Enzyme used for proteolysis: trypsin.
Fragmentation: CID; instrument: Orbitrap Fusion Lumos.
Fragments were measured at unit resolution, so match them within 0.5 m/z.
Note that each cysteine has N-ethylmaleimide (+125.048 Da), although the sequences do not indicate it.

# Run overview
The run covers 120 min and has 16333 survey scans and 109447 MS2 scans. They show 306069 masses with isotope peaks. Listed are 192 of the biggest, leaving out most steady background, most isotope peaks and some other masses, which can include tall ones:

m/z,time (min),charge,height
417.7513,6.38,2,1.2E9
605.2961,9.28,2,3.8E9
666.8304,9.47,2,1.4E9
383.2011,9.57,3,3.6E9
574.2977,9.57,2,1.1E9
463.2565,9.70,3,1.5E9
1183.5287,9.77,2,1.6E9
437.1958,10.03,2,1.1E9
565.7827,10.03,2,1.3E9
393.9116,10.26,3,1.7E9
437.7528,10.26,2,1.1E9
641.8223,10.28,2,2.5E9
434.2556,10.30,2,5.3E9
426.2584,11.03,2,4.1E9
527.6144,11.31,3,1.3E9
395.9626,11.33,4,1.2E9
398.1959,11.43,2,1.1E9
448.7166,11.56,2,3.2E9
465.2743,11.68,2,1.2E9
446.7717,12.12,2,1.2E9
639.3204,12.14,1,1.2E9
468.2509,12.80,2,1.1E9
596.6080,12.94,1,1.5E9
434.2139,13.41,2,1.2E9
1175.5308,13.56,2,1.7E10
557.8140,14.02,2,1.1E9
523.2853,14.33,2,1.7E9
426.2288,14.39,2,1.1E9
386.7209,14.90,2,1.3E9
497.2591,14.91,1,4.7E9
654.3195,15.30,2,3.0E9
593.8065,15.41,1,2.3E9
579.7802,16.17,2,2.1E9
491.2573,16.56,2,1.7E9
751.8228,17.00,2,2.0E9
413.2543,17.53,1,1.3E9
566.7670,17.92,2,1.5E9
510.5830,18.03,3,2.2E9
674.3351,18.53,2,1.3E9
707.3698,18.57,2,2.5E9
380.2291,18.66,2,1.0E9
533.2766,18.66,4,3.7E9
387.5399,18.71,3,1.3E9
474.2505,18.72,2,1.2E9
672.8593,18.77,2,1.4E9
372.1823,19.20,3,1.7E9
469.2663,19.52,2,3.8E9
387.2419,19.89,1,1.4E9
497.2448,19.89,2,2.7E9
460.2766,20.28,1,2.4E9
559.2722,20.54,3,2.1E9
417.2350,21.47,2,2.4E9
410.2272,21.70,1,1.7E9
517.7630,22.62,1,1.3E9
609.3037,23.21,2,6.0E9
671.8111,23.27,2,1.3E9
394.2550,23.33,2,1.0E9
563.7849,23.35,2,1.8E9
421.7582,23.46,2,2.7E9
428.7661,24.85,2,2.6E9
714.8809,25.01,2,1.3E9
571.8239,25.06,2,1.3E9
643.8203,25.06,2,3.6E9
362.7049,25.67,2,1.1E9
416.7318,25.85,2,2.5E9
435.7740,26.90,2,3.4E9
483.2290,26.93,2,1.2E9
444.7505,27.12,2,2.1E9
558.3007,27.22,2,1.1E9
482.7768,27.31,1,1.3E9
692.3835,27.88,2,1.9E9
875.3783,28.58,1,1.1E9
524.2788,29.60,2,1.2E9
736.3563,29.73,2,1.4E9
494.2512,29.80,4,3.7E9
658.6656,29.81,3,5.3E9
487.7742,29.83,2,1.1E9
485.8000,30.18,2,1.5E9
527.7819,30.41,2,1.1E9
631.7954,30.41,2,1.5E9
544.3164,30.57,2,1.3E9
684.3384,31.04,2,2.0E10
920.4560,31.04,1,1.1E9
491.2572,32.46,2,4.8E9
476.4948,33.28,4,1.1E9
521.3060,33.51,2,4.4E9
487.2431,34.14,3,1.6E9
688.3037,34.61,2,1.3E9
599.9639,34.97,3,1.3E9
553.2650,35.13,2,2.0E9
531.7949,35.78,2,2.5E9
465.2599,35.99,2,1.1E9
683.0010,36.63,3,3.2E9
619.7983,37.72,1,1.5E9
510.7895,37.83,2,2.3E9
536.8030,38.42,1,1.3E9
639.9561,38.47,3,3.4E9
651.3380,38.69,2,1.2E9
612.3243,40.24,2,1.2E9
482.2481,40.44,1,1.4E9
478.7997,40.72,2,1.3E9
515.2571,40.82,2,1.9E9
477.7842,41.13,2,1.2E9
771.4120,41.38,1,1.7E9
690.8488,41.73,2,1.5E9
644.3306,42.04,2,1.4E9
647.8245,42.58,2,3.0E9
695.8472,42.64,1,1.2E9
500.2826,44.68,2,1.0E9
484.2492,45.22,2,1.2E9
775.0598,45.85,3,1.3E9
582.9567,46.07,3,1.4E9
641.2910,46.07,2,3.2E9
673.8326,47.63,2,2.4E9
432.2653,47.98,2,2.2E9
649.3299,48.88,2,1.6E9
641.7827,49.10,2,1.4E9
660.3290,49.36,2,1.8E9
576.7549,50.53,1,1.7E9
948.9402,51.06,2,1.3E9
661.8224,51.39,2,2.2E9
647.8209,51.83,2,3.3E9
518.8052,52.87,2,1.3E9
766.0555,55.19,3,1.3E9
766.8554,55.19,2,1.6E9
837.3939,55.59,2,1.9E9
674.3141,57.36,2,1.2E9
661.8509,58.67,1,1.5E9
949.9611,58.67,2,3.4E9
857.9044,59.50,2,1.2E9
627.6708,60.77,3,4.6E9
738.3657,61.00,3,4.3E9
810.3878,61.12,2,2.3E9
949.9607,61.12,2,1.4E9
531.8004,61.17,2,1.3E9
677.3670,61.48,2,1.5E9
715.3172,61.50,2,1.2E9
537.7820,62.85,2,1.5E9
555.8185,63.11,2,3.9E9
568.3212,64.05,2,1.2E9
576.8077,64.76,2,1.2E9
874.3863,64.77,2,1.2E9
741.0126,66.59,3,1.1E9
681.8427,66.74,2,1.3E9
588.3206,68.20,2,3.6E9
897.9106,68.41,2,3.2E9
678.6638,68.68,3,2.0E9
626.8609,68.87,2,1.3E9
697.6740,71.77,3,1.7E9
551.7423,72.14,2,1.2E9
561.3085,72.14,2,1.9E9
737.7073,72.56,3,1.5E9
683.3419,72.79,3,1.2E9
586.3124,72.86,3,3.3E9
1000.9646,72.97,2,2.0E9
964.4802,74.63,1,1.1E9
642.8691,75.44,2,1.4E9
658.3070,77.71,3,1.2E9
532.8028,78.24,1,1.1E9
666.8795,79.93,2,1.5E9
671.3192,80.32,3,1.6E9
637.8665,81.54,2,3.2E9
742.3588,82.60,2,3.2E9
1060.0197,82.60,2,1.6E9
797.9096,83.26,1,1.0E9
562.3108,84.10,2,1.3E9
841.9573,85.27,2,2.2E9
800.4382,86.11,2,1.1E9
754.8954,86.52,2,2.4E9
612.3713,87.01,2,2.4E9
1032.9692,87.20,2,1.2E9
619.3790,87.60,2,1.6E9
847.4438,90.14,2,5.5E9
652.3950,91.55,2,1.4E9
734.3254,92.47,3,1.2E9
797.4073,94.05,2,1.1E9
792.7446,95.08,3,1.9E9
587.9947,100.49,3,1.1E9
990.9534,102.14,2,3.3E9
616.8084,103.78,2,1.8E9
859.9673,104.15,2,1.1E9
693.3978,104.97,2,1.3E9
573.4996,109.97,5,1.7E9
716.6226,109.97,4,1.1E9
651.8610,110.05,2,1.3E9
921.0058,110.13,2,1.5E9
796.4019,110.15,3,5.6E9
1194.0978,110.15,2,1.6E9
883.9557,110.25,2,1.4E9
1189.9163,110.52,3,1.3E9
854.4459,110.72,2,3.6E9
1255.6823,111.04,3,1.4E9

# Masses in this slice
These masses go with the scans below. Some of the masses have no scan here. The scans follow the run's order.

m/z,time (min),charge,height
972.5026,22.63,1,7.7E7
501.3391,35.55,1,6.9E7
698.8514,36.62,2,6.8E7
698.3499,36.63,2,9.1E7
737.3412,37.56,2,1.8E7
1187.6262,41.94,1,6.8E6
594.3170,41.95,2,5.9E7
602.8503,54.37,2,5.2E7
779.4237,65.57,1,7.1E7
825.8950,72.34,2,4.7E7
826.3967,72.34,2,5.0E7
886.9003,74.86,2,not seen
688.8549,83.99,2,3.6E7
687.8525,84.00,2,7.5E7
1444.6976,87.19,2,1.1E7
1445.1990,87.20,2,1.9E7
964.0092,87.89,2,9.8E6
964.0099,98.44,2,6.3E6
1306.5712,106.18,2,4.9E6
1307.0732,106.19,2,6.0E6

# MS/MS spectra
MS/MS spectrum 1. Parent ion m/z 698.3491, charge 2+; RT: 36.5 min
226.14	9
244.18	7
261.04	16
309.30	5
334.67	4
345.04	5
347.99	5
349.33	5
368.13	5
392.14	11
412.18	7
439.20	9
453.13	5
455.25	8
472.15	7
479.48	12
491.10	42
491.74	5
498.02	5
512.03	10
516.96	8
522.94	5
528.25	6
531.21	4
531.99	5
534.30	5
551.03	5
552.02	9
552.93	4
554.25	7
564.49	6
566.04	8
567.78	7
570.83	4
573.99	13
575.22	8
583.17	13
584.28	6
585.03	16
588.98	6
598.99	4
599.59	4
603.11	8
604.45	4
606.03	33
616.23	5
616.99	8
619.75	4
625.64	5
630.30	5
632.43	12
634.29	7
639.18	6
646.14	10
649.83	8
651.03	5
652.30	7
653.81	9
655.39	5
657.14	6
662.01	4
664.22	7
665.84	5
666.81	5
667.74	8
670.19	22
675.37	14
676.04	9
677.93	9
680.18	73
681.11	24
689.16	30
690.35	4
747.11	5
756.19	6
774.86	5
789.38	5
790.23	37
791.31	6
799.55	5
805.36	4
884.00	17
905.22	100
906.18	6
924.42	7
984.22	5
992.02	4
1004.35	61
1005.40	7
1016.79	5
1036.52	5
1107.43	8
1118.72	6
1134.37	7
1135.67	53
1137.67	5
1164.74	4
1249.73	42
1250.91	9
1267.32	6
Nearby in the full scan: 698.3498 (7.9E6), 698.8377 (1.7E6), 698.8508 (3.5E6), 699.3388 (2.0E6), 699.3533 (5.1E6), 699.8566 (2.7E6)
Best match: RLLEYDDVMNK
Est. probability: 0.99
Peak labels: y2 261.04 | y3 392.14 | y4 491.10 | y5 606.03 | y7 884.00 | b4 512.03 | b5 675.37 | b6 790.23 | b7 905.22 | b8 1004.35 | b9 1135.67 | b10 1249.73 | b5-H2O 657.14 | precursor-H2O++ 689.16 | b6 isotope 791.31 | b7 isotope 906.18 | b8 isotope 1005.40 | b10 isotope 1250.91

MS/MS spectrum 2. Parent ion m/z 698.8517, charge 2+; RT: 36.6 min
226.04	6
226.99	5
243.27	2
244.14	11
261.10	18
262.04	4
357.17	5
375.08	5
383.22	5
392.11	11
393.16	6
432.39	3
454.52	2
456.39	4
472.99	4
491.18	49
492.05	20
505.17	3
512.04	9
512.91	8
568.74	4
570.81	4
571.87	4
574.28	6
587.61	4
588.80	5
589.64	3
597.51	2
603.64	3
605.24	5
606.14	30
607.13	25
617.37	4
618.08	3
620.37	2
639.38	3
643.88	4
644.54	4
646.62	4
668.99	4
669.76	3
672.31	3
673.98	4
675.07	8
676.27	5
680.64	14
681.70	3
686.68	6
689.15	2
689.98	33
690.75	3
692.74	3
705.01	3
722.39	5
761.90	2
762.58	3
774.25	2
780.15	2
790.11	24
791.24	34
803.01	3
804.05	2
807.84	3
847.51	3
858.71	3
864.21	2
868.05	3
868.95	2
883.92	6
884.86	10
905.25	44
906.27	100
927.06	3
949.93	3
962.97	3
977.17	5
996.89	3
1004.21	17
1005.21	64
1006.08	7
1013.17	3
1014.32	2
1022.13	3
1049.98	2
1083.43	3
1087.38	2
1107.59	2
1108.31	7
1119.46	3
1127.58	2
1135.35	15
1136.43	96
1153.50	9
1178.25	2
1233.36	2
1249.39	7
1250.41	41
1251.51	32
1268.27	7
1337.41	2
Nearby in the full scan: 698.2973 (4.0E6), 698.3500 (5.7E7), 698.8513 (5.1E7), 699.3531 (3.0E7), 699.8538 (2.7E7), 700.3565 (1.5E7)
Best match: RLLEYDDVMNK isolated at M+1
Est. probability: 0.99
Peak labels: y2 261.10 | y3 392.11 | y4 491.18 | y5 606.14 | y8 1013.17 | b3 383.22 | b4 512.04 | b5 675.07 | b6 790.11 | b7 905.25 | b8 1004.21 | b9 1135.35 | b10 1249.39 | y2-NH3 244.14 | y3-NH3 375.08 | y9-H2O 1108.31 | precursor-NH3++ 689.98 | y4 isotope 492.05 | y8 isotope 1014.32

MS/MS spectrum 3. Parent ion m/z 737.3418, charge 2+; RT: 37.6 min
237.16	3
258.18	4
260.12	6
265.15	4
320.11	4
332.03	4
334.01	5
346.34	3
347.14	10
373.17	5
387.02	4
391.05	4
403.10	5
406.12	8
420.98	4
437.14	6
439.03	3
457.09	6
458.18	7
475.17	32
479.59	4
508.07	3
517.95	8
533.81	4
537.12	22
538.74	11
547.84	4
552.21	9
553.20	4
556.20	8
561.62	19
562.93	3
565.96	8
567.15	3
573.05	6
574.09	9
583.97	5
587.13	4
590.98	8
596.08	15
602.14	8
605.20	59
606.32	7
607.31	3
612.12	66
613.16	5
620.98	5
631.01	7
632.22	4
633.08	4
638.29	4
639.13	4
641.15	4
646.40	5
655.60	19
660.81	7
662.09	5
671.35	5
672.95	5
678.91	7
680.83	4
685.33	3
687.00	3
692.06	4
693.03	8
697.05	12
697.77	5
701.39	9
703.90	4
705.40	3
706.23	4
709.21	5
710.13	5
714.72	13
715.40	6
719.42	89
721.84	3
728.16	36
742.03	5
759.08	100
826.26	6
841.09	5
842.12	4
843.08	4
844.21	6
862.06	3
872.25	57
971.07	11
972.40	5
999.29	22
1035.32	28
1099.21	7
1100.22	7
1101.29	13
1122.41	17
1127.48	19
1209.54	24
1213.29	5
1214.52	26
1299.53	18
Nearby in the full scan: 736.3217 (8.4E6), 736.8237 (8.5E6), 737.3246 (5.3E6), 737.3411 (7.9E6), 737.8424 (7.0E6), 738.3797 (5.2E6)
Best match: YTSSYIFHQGDR
Est. probability: 0.99
Peak labels: y3 347.14 | y4 475.17 | y5 612.12 | y6 759.08 | y7 872.25 | y8 1035.32 | y9 1122.41 | y9++ 561.62 | y10 1209.54 | y10++ 605.20 | y11++ 655.60 | b2 265.15 | b4 439.03 | b5 602.14 | b8 999.29 | b9 1127.48 | b11 1299.53 | y4-H2O 457.09 | y4-NH3 458.18 | b3-H2O 334.01 | b4-H2O 420.98 | b6-H2O 697.05 | b7-H2O 844.21 | a2 237.16 | a5 574.09 | precursor-H2O++ 728.16 | y5 isotope 613.16

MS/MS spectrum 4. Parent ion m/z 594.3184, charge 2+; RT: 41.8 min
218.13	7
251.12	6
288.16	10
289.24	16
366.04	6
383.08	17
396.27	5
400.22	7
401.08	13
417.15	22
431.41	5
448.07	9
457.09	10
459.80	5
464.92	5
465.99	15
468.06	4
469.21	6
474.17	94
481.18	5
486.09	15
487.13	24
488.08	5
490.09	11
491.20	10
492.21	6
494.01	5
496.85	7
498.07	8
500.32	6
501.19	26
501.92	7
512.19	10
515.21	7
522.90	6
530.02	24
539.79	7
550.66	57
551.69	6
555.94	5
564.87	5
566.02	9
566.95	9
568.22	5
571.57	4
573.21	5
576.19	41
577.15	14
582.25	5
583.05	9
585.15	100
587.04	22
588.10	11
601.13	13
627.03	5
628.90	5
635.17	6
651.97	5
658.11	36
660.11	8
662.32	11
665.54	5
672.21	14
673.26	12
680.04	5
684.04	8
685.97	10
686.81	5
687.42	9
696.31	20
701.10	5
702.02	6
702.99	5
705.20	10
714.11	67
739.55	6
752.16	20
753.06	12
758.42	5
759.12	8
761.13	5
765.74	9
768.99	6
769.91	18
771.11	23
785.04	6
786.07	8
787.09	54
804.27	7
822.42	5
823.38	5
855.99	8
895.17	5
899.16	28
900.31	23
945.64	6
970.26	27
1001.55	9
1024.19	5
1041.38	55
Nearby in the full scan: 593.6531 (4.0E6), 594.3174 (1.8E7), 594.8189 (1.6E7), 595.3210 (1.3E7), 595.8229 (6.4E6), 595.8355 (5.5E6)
Best match: DATLEALGQAAK
Est. probability: 0.99
Peak labels: y2 218.13 | y4 417.15 | y5 474.17 | y6 587.04 | y7 658.11 | y8 787.09 | y10 1001.55 | y10++ 501.19 | b3 288.16 | b4 401.08 | b5 530.02 | b6 601.13 | b7 714.11 | b8 771.11 | b9 899.16 | b10 970.26 | b11 1041.38 | y5-NH3 457.09 | b4-H2O 383.08 | b6-H2O 583.05 | b11-NH3 1024.19 | precursor-H2O++ 585.15 | y6 isotope 588.10

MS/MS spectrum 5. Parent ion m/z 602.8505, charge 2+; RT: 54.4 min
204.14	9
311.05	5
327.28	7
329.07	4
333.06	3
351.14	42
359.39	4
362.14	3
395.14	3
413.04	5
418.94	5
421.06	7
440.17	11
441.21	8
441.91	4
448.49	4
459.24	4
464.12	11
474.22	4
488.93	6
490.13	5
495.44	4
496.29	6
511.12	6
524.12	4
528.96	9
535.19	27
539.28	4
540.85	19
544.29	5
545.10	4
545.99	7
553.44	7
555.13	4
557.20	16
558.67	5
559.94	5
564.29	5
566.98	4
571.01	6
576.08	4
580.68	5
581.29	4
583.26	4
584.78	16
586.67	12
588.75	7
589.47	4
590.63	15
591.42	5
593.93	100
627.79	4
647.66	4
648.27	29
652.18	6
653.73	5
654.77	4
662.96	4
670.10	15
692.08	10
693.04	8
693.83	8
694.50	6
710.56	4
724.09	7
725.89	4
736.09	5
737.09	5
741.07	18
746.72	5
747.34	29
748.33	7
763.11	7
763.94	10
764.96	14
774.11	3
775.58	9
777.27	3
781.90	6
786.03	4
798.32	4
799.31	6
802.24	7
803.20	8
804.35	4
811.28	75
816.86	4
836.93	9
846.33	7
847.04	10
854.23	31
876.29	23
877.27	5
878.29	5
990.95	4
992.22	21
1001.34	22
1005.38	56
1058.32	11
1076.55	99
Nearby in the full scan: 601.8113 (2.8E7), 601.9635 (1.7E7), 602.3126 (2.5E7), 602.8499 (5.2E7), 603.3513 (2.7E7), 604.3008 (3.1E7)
Best match: KAEEVLAIFGK
Est. probability: 0.99
Peak labels: y2 204.14 | y3 351.14 | y4 464.12 | y5 535.19 | y6 648.27 | y7 747.34 | y8 876.29 | y9 1005.38 | y10 1076.55 | b3 329.07 | b5 557.20 | b6 670.10 | b7 741.07 | b8 854.23 | b9 1001.34 | b10 1058.32 | y3-H2O 333.06 | b3-H2O 311.05 | b4-H2O 440.17 | b6-H2O 652.18 | precursor-H2O++ 593.93 | y7 isotope 748.33 | y8 isotope 877.27

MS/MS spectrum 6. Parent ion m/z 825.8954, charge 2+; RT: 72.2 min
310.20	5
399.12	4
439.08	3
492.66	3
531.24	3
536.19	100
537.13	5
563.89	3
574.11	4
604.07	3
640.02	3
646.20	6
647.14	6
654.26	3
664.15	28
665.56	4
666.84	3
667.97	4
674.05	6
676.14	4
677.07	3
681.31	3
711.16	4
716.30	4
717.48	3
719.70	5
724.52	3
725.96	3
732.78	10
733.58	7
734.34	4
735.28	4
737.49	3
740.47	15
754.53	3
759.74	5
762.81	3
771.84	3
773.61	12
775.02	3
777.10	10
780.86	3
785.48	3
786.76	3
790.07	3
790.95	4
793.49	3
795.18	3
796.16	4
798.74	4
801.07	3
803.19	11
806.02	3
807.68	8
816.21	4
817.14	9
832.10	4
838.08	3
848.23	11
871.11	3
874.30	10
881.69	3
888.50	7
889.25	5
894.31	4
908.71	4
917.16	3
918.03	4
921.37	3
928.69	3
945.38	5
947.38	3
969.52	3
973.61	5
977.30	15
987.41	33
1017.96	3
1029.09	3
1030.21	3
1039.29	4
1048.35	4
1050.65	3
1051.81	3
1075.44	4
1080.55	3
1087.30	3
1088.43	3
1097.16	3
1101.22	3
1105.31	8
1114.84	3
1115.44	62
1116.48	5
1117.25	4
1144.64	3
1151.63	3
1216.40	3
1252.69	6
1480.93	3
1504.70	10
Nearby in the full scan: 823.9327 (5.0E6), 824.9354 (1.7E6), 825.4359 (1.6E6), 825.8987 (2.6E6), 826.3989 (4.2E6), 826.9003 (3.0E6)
Best match: AVCFQEALQPEYK
Est. probability: 0.99
Peak labels: y2 310.20 | y3 439.08 | y4 536.19 | y5 664.15 | y6 777.10 | y7 848.23 | y8 977.30 | y9 1105.31 | y11++ 740.47 | b3 399.12 | b5 674.05 | b6 803.19 | b7 874.30 | b8 987.41 | b9 1115.44 | b12 1504.70 | y4 isotope 537.13 | b9 isotope 1116.48

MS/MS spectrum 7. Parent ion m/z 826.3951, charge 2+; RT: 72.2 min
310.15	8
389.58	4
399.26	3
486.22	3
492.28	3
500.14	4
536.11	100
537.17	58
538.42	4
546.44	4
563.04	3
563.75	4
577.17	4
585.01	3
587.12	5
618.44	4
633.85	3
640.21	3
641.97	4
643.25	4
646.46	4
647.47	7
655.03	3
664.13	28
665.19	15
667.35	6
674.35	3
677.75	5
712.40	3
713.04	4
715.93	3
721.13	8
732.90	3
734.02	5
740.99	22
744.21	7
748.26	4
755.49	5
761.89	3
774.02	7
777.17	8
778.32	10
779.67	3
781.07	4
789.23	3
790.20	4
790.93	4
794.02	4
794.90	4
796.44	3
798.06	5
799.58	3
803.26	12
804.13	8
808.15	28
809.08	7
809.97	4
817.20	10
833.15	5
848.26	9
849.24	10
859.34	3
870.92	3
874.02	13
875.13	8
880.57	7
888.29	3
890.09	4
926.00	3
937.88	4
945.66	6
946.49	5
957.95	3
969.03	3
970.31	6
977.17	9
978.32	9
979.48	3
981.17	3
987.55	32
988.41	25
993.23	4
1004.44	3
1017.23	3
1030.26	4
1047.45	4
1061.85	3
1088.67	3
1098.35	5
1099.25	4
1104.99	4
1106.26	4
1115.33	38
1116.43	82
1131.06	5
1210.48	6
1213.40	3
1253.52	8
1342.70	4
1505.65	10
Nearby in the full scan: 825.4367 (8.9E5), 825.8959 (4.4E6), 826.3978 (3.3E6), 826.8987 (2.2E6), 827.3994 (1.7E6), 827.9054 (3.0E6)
Against scan 6, this peptide measures about 1.00 Da heavier. Recurring here: that scan's b3, b5, b6, b7, b8, y2 and y4.
Best match: AVCFQEALQ(deam)PEYK
Est. probability: 0.70
Runners-up: AVCFQEALQPEYK isolated at M+1, probability 0.20
The extra dalton could be deamidation or an isotope peak.
Peak labels, taking the likeliest candidate: y2 310.15 | y4 536.11 | y6 778.32 | y7 849.24 | y8 978.32 | y10 1253.52 | b3 399.26 | b5 674.35 | b6 803.26 | b7 874.02 | b8 987.55 | b9 1116.43 | b10 1213.40 | b11 1342.70 | b12 1505.65 | b8-NH3 970.31 | b9-H2O 1098.35 | precursor-H2O++ 817.20 | b6 isotope 804.13 | b7 isotope 875.13 | y8 isotope 979.48 | b8 isotope 988.41 | b9-H2O isotope 1099.25

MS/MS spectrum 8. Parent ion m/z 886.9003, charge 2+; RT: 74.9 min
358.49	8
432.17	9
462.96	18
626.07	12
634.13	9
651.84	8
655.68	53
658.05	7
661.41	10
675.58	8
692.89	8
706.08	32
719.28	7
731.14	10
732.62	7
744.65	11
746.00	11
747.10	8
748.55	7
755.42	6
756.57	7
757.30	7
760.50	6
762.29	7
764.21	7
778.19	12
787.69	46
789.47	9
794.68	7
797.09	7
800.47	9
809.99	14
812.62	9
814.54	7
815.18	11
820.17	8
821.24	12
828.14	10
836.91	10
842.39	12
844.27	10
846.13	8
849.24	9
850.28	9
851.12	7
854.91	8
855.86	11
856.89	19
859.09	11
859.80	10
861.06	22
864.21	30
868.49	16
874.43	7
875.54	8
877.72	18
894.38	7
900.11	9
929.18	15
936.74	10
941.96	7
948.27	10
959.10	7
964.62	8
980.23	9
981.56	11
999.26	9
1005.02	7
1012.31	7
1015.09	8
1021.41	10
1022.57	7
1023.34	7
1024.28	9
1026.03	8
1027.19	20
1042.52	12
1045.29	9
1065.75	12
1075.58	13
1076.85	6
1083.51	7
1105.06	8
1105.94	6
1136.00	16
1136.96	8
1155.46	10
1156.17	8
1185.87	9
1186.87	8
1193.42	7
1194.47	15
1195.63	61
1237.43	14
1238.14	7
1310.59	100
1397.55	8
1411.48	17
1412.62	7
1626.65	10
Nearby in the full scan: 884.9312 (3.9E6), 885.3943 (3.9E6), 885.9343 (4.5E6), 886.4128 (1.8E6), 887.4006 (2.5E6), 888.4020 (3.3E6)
Best match: VVYTPGEFCQYADR
Est. probability: 0.90
Peak labels: y7 1027.19 | y8 1156.17 | y10 1310.59 | y10++ 655.68 | y11 1411.48 | y11++ 706.08 | y12++ 787.69 | b4 462.96 | y5-H2O 634.13 | precursor-H2O++ 877.72

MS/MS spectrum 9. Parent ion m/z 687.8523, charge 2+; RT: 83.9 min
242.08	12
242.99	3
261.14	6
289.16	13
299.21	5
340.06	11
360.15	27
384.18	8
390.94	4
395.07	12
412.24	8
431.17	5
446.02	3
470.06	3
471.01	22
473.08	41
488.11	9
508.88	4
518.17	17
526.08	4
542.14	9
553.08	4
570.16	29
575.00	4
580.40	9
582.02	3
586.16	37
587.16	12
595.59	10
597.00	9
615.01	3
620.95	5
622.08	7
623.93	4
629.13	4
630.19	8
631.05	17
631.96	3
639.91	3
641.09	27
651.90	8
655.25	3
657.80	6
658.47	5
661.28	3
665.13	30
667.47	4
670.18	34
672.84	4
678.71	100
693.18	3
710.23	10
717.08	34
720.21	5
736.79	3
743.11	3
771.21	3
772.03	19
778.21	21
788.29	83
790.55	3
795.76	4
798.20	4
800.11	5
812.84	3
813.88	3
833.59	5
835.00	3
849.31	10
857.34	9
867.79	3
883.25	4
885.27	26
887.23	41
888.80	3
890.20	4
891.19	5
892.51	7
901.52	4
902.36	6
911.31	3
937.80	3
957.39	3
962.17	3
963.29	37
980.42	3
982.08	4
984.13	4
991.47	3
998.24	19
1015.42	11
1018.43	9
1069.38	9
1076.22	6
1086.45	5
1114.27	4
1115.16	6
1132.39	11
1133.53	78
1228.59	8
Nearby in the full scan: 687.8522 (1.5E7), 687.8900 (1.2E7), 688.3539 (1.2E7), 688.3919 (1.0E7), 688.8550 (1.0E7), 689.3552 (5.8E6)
Best match: QNNMVAMILAGGR
Est. probability: 0.99
Peak labels: y3 289.16 | y4 360.15 | y5 473.08 | y6 586.16 | y7 717.08 | y8 788.29 | y9 887.23 | y10 1018.43 | y11 1132.39 | b4 488.11 | b8 902.36 | b9 1015.42 | b10 1086.45 | b3-NH3 340.06 | b4-H2O 470.06 | b4-NH3 471.01 | b5-NH3 570.16 | b6-NH3 641.09 | b7-NH3 772.03 | b8-NH3 885.27 | b9-NH3 998.24 | b10-NH3 1069.38 | precursor-H2O++ 678.71

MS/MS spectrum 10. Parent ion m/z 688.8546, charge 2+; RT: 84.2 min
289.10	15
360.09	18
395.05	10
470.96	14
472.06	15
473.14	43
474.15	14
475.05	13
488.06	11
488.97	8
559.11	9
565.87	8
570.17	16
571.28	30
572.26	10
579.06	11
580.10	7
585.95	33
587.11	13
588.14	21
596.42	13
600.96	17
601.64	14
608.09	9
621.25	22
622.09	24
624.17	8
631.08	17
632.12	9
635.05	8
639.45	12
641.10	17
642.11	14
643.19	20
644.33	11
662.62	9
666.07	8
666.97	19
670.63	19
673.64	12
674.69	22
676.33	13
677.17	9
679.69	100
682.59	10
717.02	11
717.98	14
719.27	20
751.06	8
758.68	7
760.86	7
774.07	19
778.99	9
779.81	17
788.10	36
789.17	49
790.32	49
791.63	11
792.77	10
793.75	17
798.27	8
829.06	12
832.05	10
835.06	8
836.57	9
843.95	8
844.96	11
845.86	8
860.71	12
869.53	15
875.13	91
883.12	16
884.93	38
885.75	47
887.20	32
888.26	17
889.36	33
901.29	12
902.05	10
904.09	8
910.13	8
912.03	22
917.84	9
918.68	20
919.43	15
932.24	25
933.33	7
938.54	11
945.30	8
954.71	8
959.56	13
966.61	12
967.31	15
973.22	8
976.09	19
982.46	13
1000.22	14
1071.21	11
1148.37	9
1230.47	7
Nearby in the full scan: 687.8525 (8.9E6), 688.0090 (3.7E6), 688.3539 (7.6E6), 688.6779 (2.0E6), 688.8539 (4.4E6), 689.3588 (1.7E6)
Best match: QNNMVAMILAGGR isolated at M+2
Est. probability: 0.90
Peak labels: y3 289.10 | y4 360.09 | y5 473.14 | y6 585.95 | y7 717.02 | y8 788.10 | y9 887.20 | b4 488.06 | b7 789.17 | b4-NH3 470.96 | b6-NH3 641.10 | precursor-NH3++ 679.69 | y5 isotope 474.15 | y9 isotope 888.26

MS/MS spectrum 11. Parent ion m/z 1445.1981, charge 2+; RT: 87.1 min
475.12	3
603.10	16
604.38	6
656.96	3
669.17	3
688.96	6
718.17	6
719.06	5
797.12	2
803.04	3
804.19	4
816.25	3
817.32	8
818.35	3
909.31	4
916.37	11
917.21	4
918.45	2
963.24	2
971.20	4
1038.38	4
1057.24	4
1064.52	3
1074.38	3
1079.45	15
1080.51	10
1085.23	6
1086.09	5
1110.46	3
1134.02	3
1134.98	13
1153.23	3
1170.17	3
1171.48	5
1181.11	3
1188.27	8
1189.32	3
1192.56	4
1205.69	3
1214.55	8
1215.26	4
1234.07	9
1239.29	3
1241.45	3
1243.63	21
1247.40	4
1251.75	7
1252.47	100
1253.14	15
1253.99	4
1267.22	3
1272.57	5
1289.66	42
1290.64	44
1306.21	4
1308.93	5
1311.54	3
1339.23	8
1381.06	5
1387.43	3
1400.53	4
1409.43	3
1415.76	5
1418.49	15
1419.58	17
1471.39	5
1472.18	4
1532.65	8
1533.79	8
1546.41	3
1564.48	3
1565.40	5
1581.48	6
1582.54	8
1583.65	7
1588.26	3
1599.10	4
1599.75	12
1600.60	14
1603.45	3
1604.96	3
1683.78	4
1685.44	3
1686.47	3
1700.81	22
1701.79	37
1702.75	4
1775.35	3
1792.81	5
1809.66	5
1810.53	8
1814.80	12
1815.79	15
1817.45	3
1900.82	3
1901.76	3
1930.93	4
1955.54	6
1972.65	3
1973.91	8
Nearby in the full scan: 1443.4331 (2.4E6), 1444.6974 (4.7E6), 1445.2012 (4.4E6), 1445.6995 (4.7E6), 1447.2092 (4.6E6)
Best match: GAGSIPSSSQSDNPAN(deam)EPIYVVDGAITNK
Est. probability: 0.80
Runners-up: GAGSIPSSSQSDN(deam)PANEPIYVVDGAITNK, probability 0.05
Peak labels, taking the likeliest candidate: y4 475.12 | y6 603.10 | y7 718.17 | y8 817.32 | y9 916.37 | y10 1079.45 | y11 1192.56 | y12 1289.66 | y13 1418.49 | y14 1533.79 | y16 1701.79 | y18 1930.93 | y24++ 1252.47 | b12 1074.38 | b13 1188.27 | b16 1471.39 | b17 1600.60 | b19 1810.53 | b20 1973.91 | y12-NH3 1272.57 | y13-H2O 1400.53 | y16-H2O 1683.78 | y24-H2O++ 1243.63 | b12-NH3 1057.24 | b13-NH3 1171.48 | b17-H2O 1582.54 | b19-H2O 1792.81 | y8 isotope 818.35 | y9 isotope 917.21 | y10 isotope 1080.51 | b13 isotope 1189.32 | y16 isotope 1702.75

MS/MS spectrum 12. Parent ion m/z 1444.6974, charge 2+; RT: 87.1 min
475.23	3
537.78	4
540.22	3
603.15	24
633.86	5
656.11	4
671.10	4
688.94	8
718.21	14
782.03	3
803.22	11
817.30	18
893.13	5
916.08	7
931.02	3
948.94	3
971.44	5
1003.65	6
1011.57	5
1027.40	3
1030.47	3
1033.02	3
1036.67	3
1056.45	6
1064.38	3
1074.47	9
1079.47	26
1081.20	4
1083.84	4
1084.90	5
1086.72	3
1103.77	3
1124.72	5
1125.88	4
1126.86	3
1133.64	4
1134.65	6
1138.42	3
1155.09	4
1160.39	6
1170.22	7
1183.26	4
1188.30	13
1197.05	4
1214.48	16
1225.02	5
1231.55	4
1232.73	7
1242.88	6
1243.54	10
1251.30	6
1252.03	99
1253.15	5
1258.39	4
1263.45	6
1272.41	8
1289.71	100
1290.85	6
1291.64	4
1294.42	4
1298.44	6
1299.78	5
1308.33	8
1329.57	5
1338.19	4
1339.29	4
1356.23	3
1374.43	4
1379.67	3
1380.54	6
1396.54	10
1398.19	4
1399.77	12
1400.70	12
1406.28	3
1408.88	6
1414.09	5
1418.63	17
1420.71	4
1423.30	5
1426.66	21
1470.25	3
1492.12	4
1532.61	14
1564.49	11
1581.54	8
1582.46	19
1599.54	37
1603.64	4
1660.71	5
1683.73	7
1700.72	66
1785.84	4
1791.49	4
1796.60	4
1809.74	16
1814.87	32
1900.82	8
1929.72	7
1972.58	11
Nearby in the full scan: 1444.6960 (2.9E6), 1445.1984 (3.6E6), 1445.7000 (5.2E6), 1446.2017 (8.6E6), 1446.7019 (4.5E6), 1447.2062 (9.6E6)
Best match: GAGSIPSSSQSDNPANEPIYVVDGAITNK
Est. probability: 0.99
Peak labels: y4 475.23 | y6 603.15 | y7 718.21 | y8 817.30 | y10 1079.47 | y12 1289.71 | y13 1418.63 | y14 1532.61 | y15 1603.64 | y16 1700.72 | y17 1814.87 | y18 1929.72 | y24++ 1252.03 | y27++ 1380.54 | b12 1074.47 | b13 1188.30 | b17 1599.54 | b19 1809.74 | b20 1972.58 | y13-H2O 1400.70 | y16-NH3 1683.73 | b12-H2O 1056.45 | b13-H2O 1170.22 | b17-H2O 1581.54 | b17-NH3 1582.46 | a13 1160.39 | y12 isotope 1290.85

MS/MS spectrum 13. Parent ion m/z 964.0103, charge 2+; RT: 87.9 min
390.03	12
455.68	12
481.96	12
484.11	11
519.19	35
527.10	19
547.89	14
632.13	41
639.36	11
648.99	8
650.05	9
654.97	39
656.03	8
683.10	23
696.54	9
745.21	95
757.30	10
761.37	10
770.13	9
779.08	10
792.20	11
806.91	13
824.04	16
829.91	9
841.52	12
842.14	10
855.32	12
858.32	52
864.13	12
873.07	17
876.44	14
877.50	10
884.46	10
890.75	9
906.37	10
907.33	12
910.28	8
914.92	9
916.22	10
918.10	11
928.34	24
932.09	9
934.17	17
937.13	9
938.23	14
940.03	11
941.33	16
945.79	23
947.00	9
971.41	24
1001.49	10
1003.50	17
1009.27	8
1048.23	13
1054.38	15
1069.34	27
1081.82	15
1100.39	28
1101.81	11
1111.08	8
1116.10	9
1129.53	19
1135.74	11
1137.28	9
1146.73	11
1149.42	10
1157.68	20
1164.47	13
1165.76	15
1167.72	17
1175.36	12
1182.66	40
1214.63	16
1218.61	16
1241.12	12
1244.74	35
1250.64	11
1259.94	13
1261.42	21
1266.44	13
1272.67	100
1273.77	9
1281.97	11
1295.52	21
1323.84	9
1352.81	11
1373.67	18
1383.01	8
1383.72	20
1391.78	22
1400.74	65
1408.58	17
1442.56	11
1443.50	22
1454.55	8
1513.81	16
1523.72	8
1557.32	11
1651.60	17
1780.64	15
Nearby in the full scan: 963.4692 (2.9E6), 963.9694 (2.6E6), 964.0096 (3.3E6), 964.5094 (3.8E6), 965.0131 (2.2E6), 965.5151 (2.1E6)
Best match: AAAEALQDGEIILLENTR
Est. probability: 0.99
Peak labels: y3 390.03 | y4 519.19 | y5 632.13 | y6 745.21 | y7 858.32 | y8 971.41 | y9 1100.39 | y10 1157.68 | y11 1272.67 | y12 1400.74 | y13 1513.81 | y13++ 757.30 | b6 527.10 | b7 654.97 | b8 770.13 | b11 1069.34 | b12 1182.66 | b13 1295.52 | b14 1408.58 | b16 1651.60 | b10-H2O 938.23 | b12-H2O 1164.47 | y17++ or a10 928.34 | b7 isotope 656.03 | y11 isotope 1273.77

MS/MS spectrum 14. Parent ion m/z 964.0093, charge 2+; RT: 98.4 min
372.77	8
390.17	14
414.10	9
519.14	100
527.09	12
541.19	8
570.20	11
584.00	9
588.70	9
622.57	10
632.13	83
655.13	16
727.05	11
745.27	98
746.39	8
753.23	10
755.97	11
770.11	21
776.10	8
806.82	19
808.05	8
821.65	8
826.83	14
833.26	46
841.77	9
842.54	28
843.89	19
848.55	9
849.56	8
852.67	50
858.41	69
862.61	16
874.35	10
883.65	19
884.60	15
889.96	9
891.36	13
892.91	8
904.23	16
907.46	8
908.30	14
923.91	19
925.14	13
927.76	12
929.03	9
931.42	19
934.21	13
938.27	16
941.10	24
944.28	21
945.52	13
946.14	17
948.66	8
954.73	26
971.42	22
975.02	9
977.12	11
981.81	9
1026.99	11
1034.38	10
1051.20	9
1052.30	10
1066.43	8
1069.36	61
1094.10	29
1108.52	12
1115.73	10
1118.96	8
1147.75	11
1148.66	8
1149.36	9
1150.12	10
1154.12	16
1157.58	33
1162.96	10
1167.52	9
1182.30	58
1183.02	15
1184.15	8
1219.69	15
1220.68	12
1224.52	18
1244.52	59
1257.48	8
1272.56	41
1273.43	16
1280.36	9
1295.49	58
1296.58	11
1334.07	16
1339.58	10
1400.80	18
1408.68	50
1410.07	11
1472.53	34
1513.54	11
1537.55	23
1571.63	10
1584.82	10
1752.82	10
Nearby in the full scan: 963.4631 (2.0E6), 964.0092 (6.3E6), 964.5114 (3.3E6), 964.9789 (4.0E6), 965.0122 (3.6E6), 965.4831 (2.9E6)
The same precursor as scan 13, but 11 min later. The peaks in common include that scan's y4, y5, y6, y7, y8, y10, y11 and y13.
Best match: AAAEALQDGEIILLENTR
Est. probability: 0.99
Peak labels: y3 390.17 | y4 519.14 | y5 632.13 | y6 745.27 | y7 858.41 | y8 971.42 | y10 1157.58 | y11 1272.56 | y13 1513.54 | y14 1584.82 | y16++ 892.91 | b5 414.10 | b6 527.09 | b7 655.13 | b8 770.11 | b11 1069.36 | b13 1295.49 | b14 1408.68 | b17 1752.82 | b8-NH3 753.23 | b10-H2O 938.27 | b11-NH3 1052.30 | precursor-H2O++ 954.73 | y6 isotope 746.39 | y11 isotope 1273.43 | b13 isotope 1296.58

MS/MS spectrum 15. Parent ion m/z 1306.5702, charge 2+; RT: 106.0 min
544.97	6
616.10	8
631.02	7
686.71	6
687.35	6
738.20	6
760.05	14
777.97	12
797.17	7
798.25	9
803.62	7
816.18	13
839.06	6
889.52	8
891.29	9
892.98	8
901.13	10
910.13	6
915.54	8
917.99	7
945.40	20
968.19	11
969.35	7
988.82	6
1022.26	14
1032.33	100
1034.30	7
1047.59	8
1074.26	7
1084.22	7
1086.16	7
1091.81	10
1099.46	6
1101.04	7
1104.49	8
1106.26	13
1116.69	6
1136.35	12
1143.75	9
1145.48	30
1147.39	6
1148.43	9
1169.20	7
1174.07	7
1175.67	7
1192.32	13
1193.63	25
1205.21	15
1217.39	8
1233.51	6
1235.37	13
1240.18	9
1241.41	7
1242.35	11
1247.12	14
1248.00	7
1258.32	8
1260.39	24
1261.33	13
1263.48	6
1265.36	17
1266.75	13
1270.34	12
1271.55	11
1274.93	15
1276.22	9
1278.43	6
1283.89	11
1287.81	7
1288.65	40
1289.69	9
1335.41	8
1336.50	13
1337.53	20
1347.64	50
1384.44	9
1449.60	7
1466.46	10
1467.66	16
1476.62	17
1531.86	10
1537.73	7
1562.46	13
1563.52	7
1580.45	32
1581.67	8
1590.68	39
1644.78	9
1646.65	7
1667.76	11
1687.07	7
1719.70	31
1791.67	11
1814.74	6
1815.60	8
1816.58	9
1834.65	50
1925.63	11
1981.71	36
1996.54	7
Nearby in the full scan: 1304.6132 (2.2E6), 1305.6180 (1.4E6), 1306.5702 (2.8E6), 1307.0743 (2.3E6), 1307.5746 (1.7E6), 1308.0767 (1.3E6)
Best match: DSGEELFDENESDISEEAAEVVAK
Est. probability: 0.99
Peak labels: y6 616.10 | y7 687.35 | y8 816.18 | y9 945.40 | y10 1032.33 | y11 1145.48 | y12 1260.39 | y13 1347.64 | y14 1476.62 | y15 1590.68 | y16 1719.70 | y17 1834.65 | y17++ 917.99 | y18 1981.71 | b9 1022.26 | b10 1136.35 | b11 1265.36 | b14 1580.45 | b17 1925.63 | b18 1996.54 | y8-H2O 798.25 | b12-NH3 1335.41 | b14-H2O 1562.46 | y12 isotope 1261.33

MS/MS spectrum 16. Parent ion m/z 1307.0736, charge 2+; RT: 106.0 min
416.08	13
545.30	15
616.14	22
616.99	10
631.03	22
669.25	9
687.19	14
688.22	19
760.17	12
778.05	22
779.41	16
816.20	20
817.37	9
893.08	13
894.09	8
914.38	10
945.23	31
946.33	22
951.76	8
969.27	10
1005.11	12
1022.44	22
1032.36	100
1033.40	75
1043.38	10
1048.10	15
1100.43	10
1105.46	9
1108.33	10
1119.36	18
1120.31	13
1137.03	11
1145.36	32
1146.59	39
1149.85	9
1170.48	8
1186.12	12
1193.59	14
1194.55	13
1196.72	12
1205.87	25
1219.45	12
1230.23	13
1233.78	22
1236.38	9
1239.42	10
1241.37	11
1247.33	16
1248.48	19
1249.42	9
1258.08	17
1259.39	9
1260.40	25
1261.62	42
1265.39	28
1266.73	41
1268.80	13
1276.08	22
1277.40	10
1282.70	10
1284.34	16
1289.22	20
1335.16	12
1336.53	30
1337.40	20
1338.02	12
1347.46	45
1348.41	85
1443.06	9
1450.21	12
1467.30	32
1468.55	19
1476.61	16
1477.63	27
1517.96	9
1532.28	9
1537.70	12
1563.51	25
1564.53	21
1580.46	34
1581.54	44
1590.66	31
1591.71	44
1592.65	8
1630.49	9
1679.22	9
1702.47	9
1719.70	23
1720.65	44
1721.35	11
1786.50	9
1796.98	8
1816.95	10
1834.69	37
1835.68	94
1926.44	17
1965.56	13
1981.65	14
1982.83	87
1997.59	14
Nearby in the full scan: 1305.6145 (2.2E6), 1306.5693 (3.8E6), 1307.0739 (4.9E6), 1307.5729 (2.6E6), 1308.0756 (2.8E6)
Best match: DSGEELFDENESDISEEAAEVVAK isolated at M+1
Est. probability: 0.80
Runners-up: DSGEELFDEN(deam)ESDISEEAAEVVAK, probability 0.20
The extra dalton could be deamidation or an isotope peak.
Peak labels, taking the likeliest candidate: y4 416.08 | y5 545.30 | y6 616.14 | y7 687.19 | y8 816.20 | y9 945.23 | y10 1032.36 | y11 1145.36 | y12 1260.40 | y13 1347.46 | y14 1476.61 | y15 1590.66 | y16 1719.70 | y17 1834.69 | y18 1981.65 | y19++ 1048.10 | b6 631.03 | b7 778.05 | b8 893.08 | b9 1022.44 | b11 1265.39 | b13 1467.30 | b14 1580.46 | y7-H2O 669.25 | b7-H2O 760.17 | b10-NH3 1119.36 | b11-H2O 1247.33 | b14-NH3 1563.51 | a10 1108.33 | y6 isotope 616.99 | y8 isotope 817.37 | b8 isotope 894.09 | y9 isotope 946.33 | y10 isotope 1033.40 | b10-NH3 isotope 1120.31 | b14-NH3 isotope 1564.53

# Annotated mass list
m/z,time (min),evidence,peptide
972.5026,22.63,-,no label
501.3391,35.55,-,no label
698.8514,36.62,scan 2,RLLEYDDVMNK isolated at M+1
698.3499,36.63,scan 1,RLLEYDDVMNK
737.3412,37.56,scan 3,YTSSYIFHQGDR
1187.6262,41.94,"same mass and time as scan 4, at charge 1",DATLEALGQAAK
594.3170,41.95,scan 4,DATLEALGQAAK
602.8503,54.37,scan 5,KAEEVLAIFGK
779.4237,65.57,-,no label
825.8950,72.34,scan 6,AVCFQEALQPEYK
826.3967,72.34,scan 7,AVCFQEALQ(deam)PEYK (uncertain)
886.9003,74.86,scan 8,VVYTPGEFCQYADR
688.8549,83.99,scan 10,QNNMVAMILAGGR isolated at M+2
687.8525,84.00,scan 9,QNNMVAMILAGGR
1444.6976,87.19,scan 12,GAGSIPSSSQSDNPANEPIYVVDGAITNK
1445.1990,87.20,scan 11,GAGSIPSSSQSDNPAN(deam)EPIYVVDGAITNK (uncertain)
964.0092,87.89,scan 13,AAAEALQDGEIILLENTR
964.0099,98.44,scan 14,AAAEALQDGEIILLENTR
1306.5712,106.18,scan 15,DSGEELFDENESDISEEAAEVVAK
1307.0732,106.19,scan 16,DSGEELFDENESDISEEAAEVVAK isolated at M+1 (uncertain)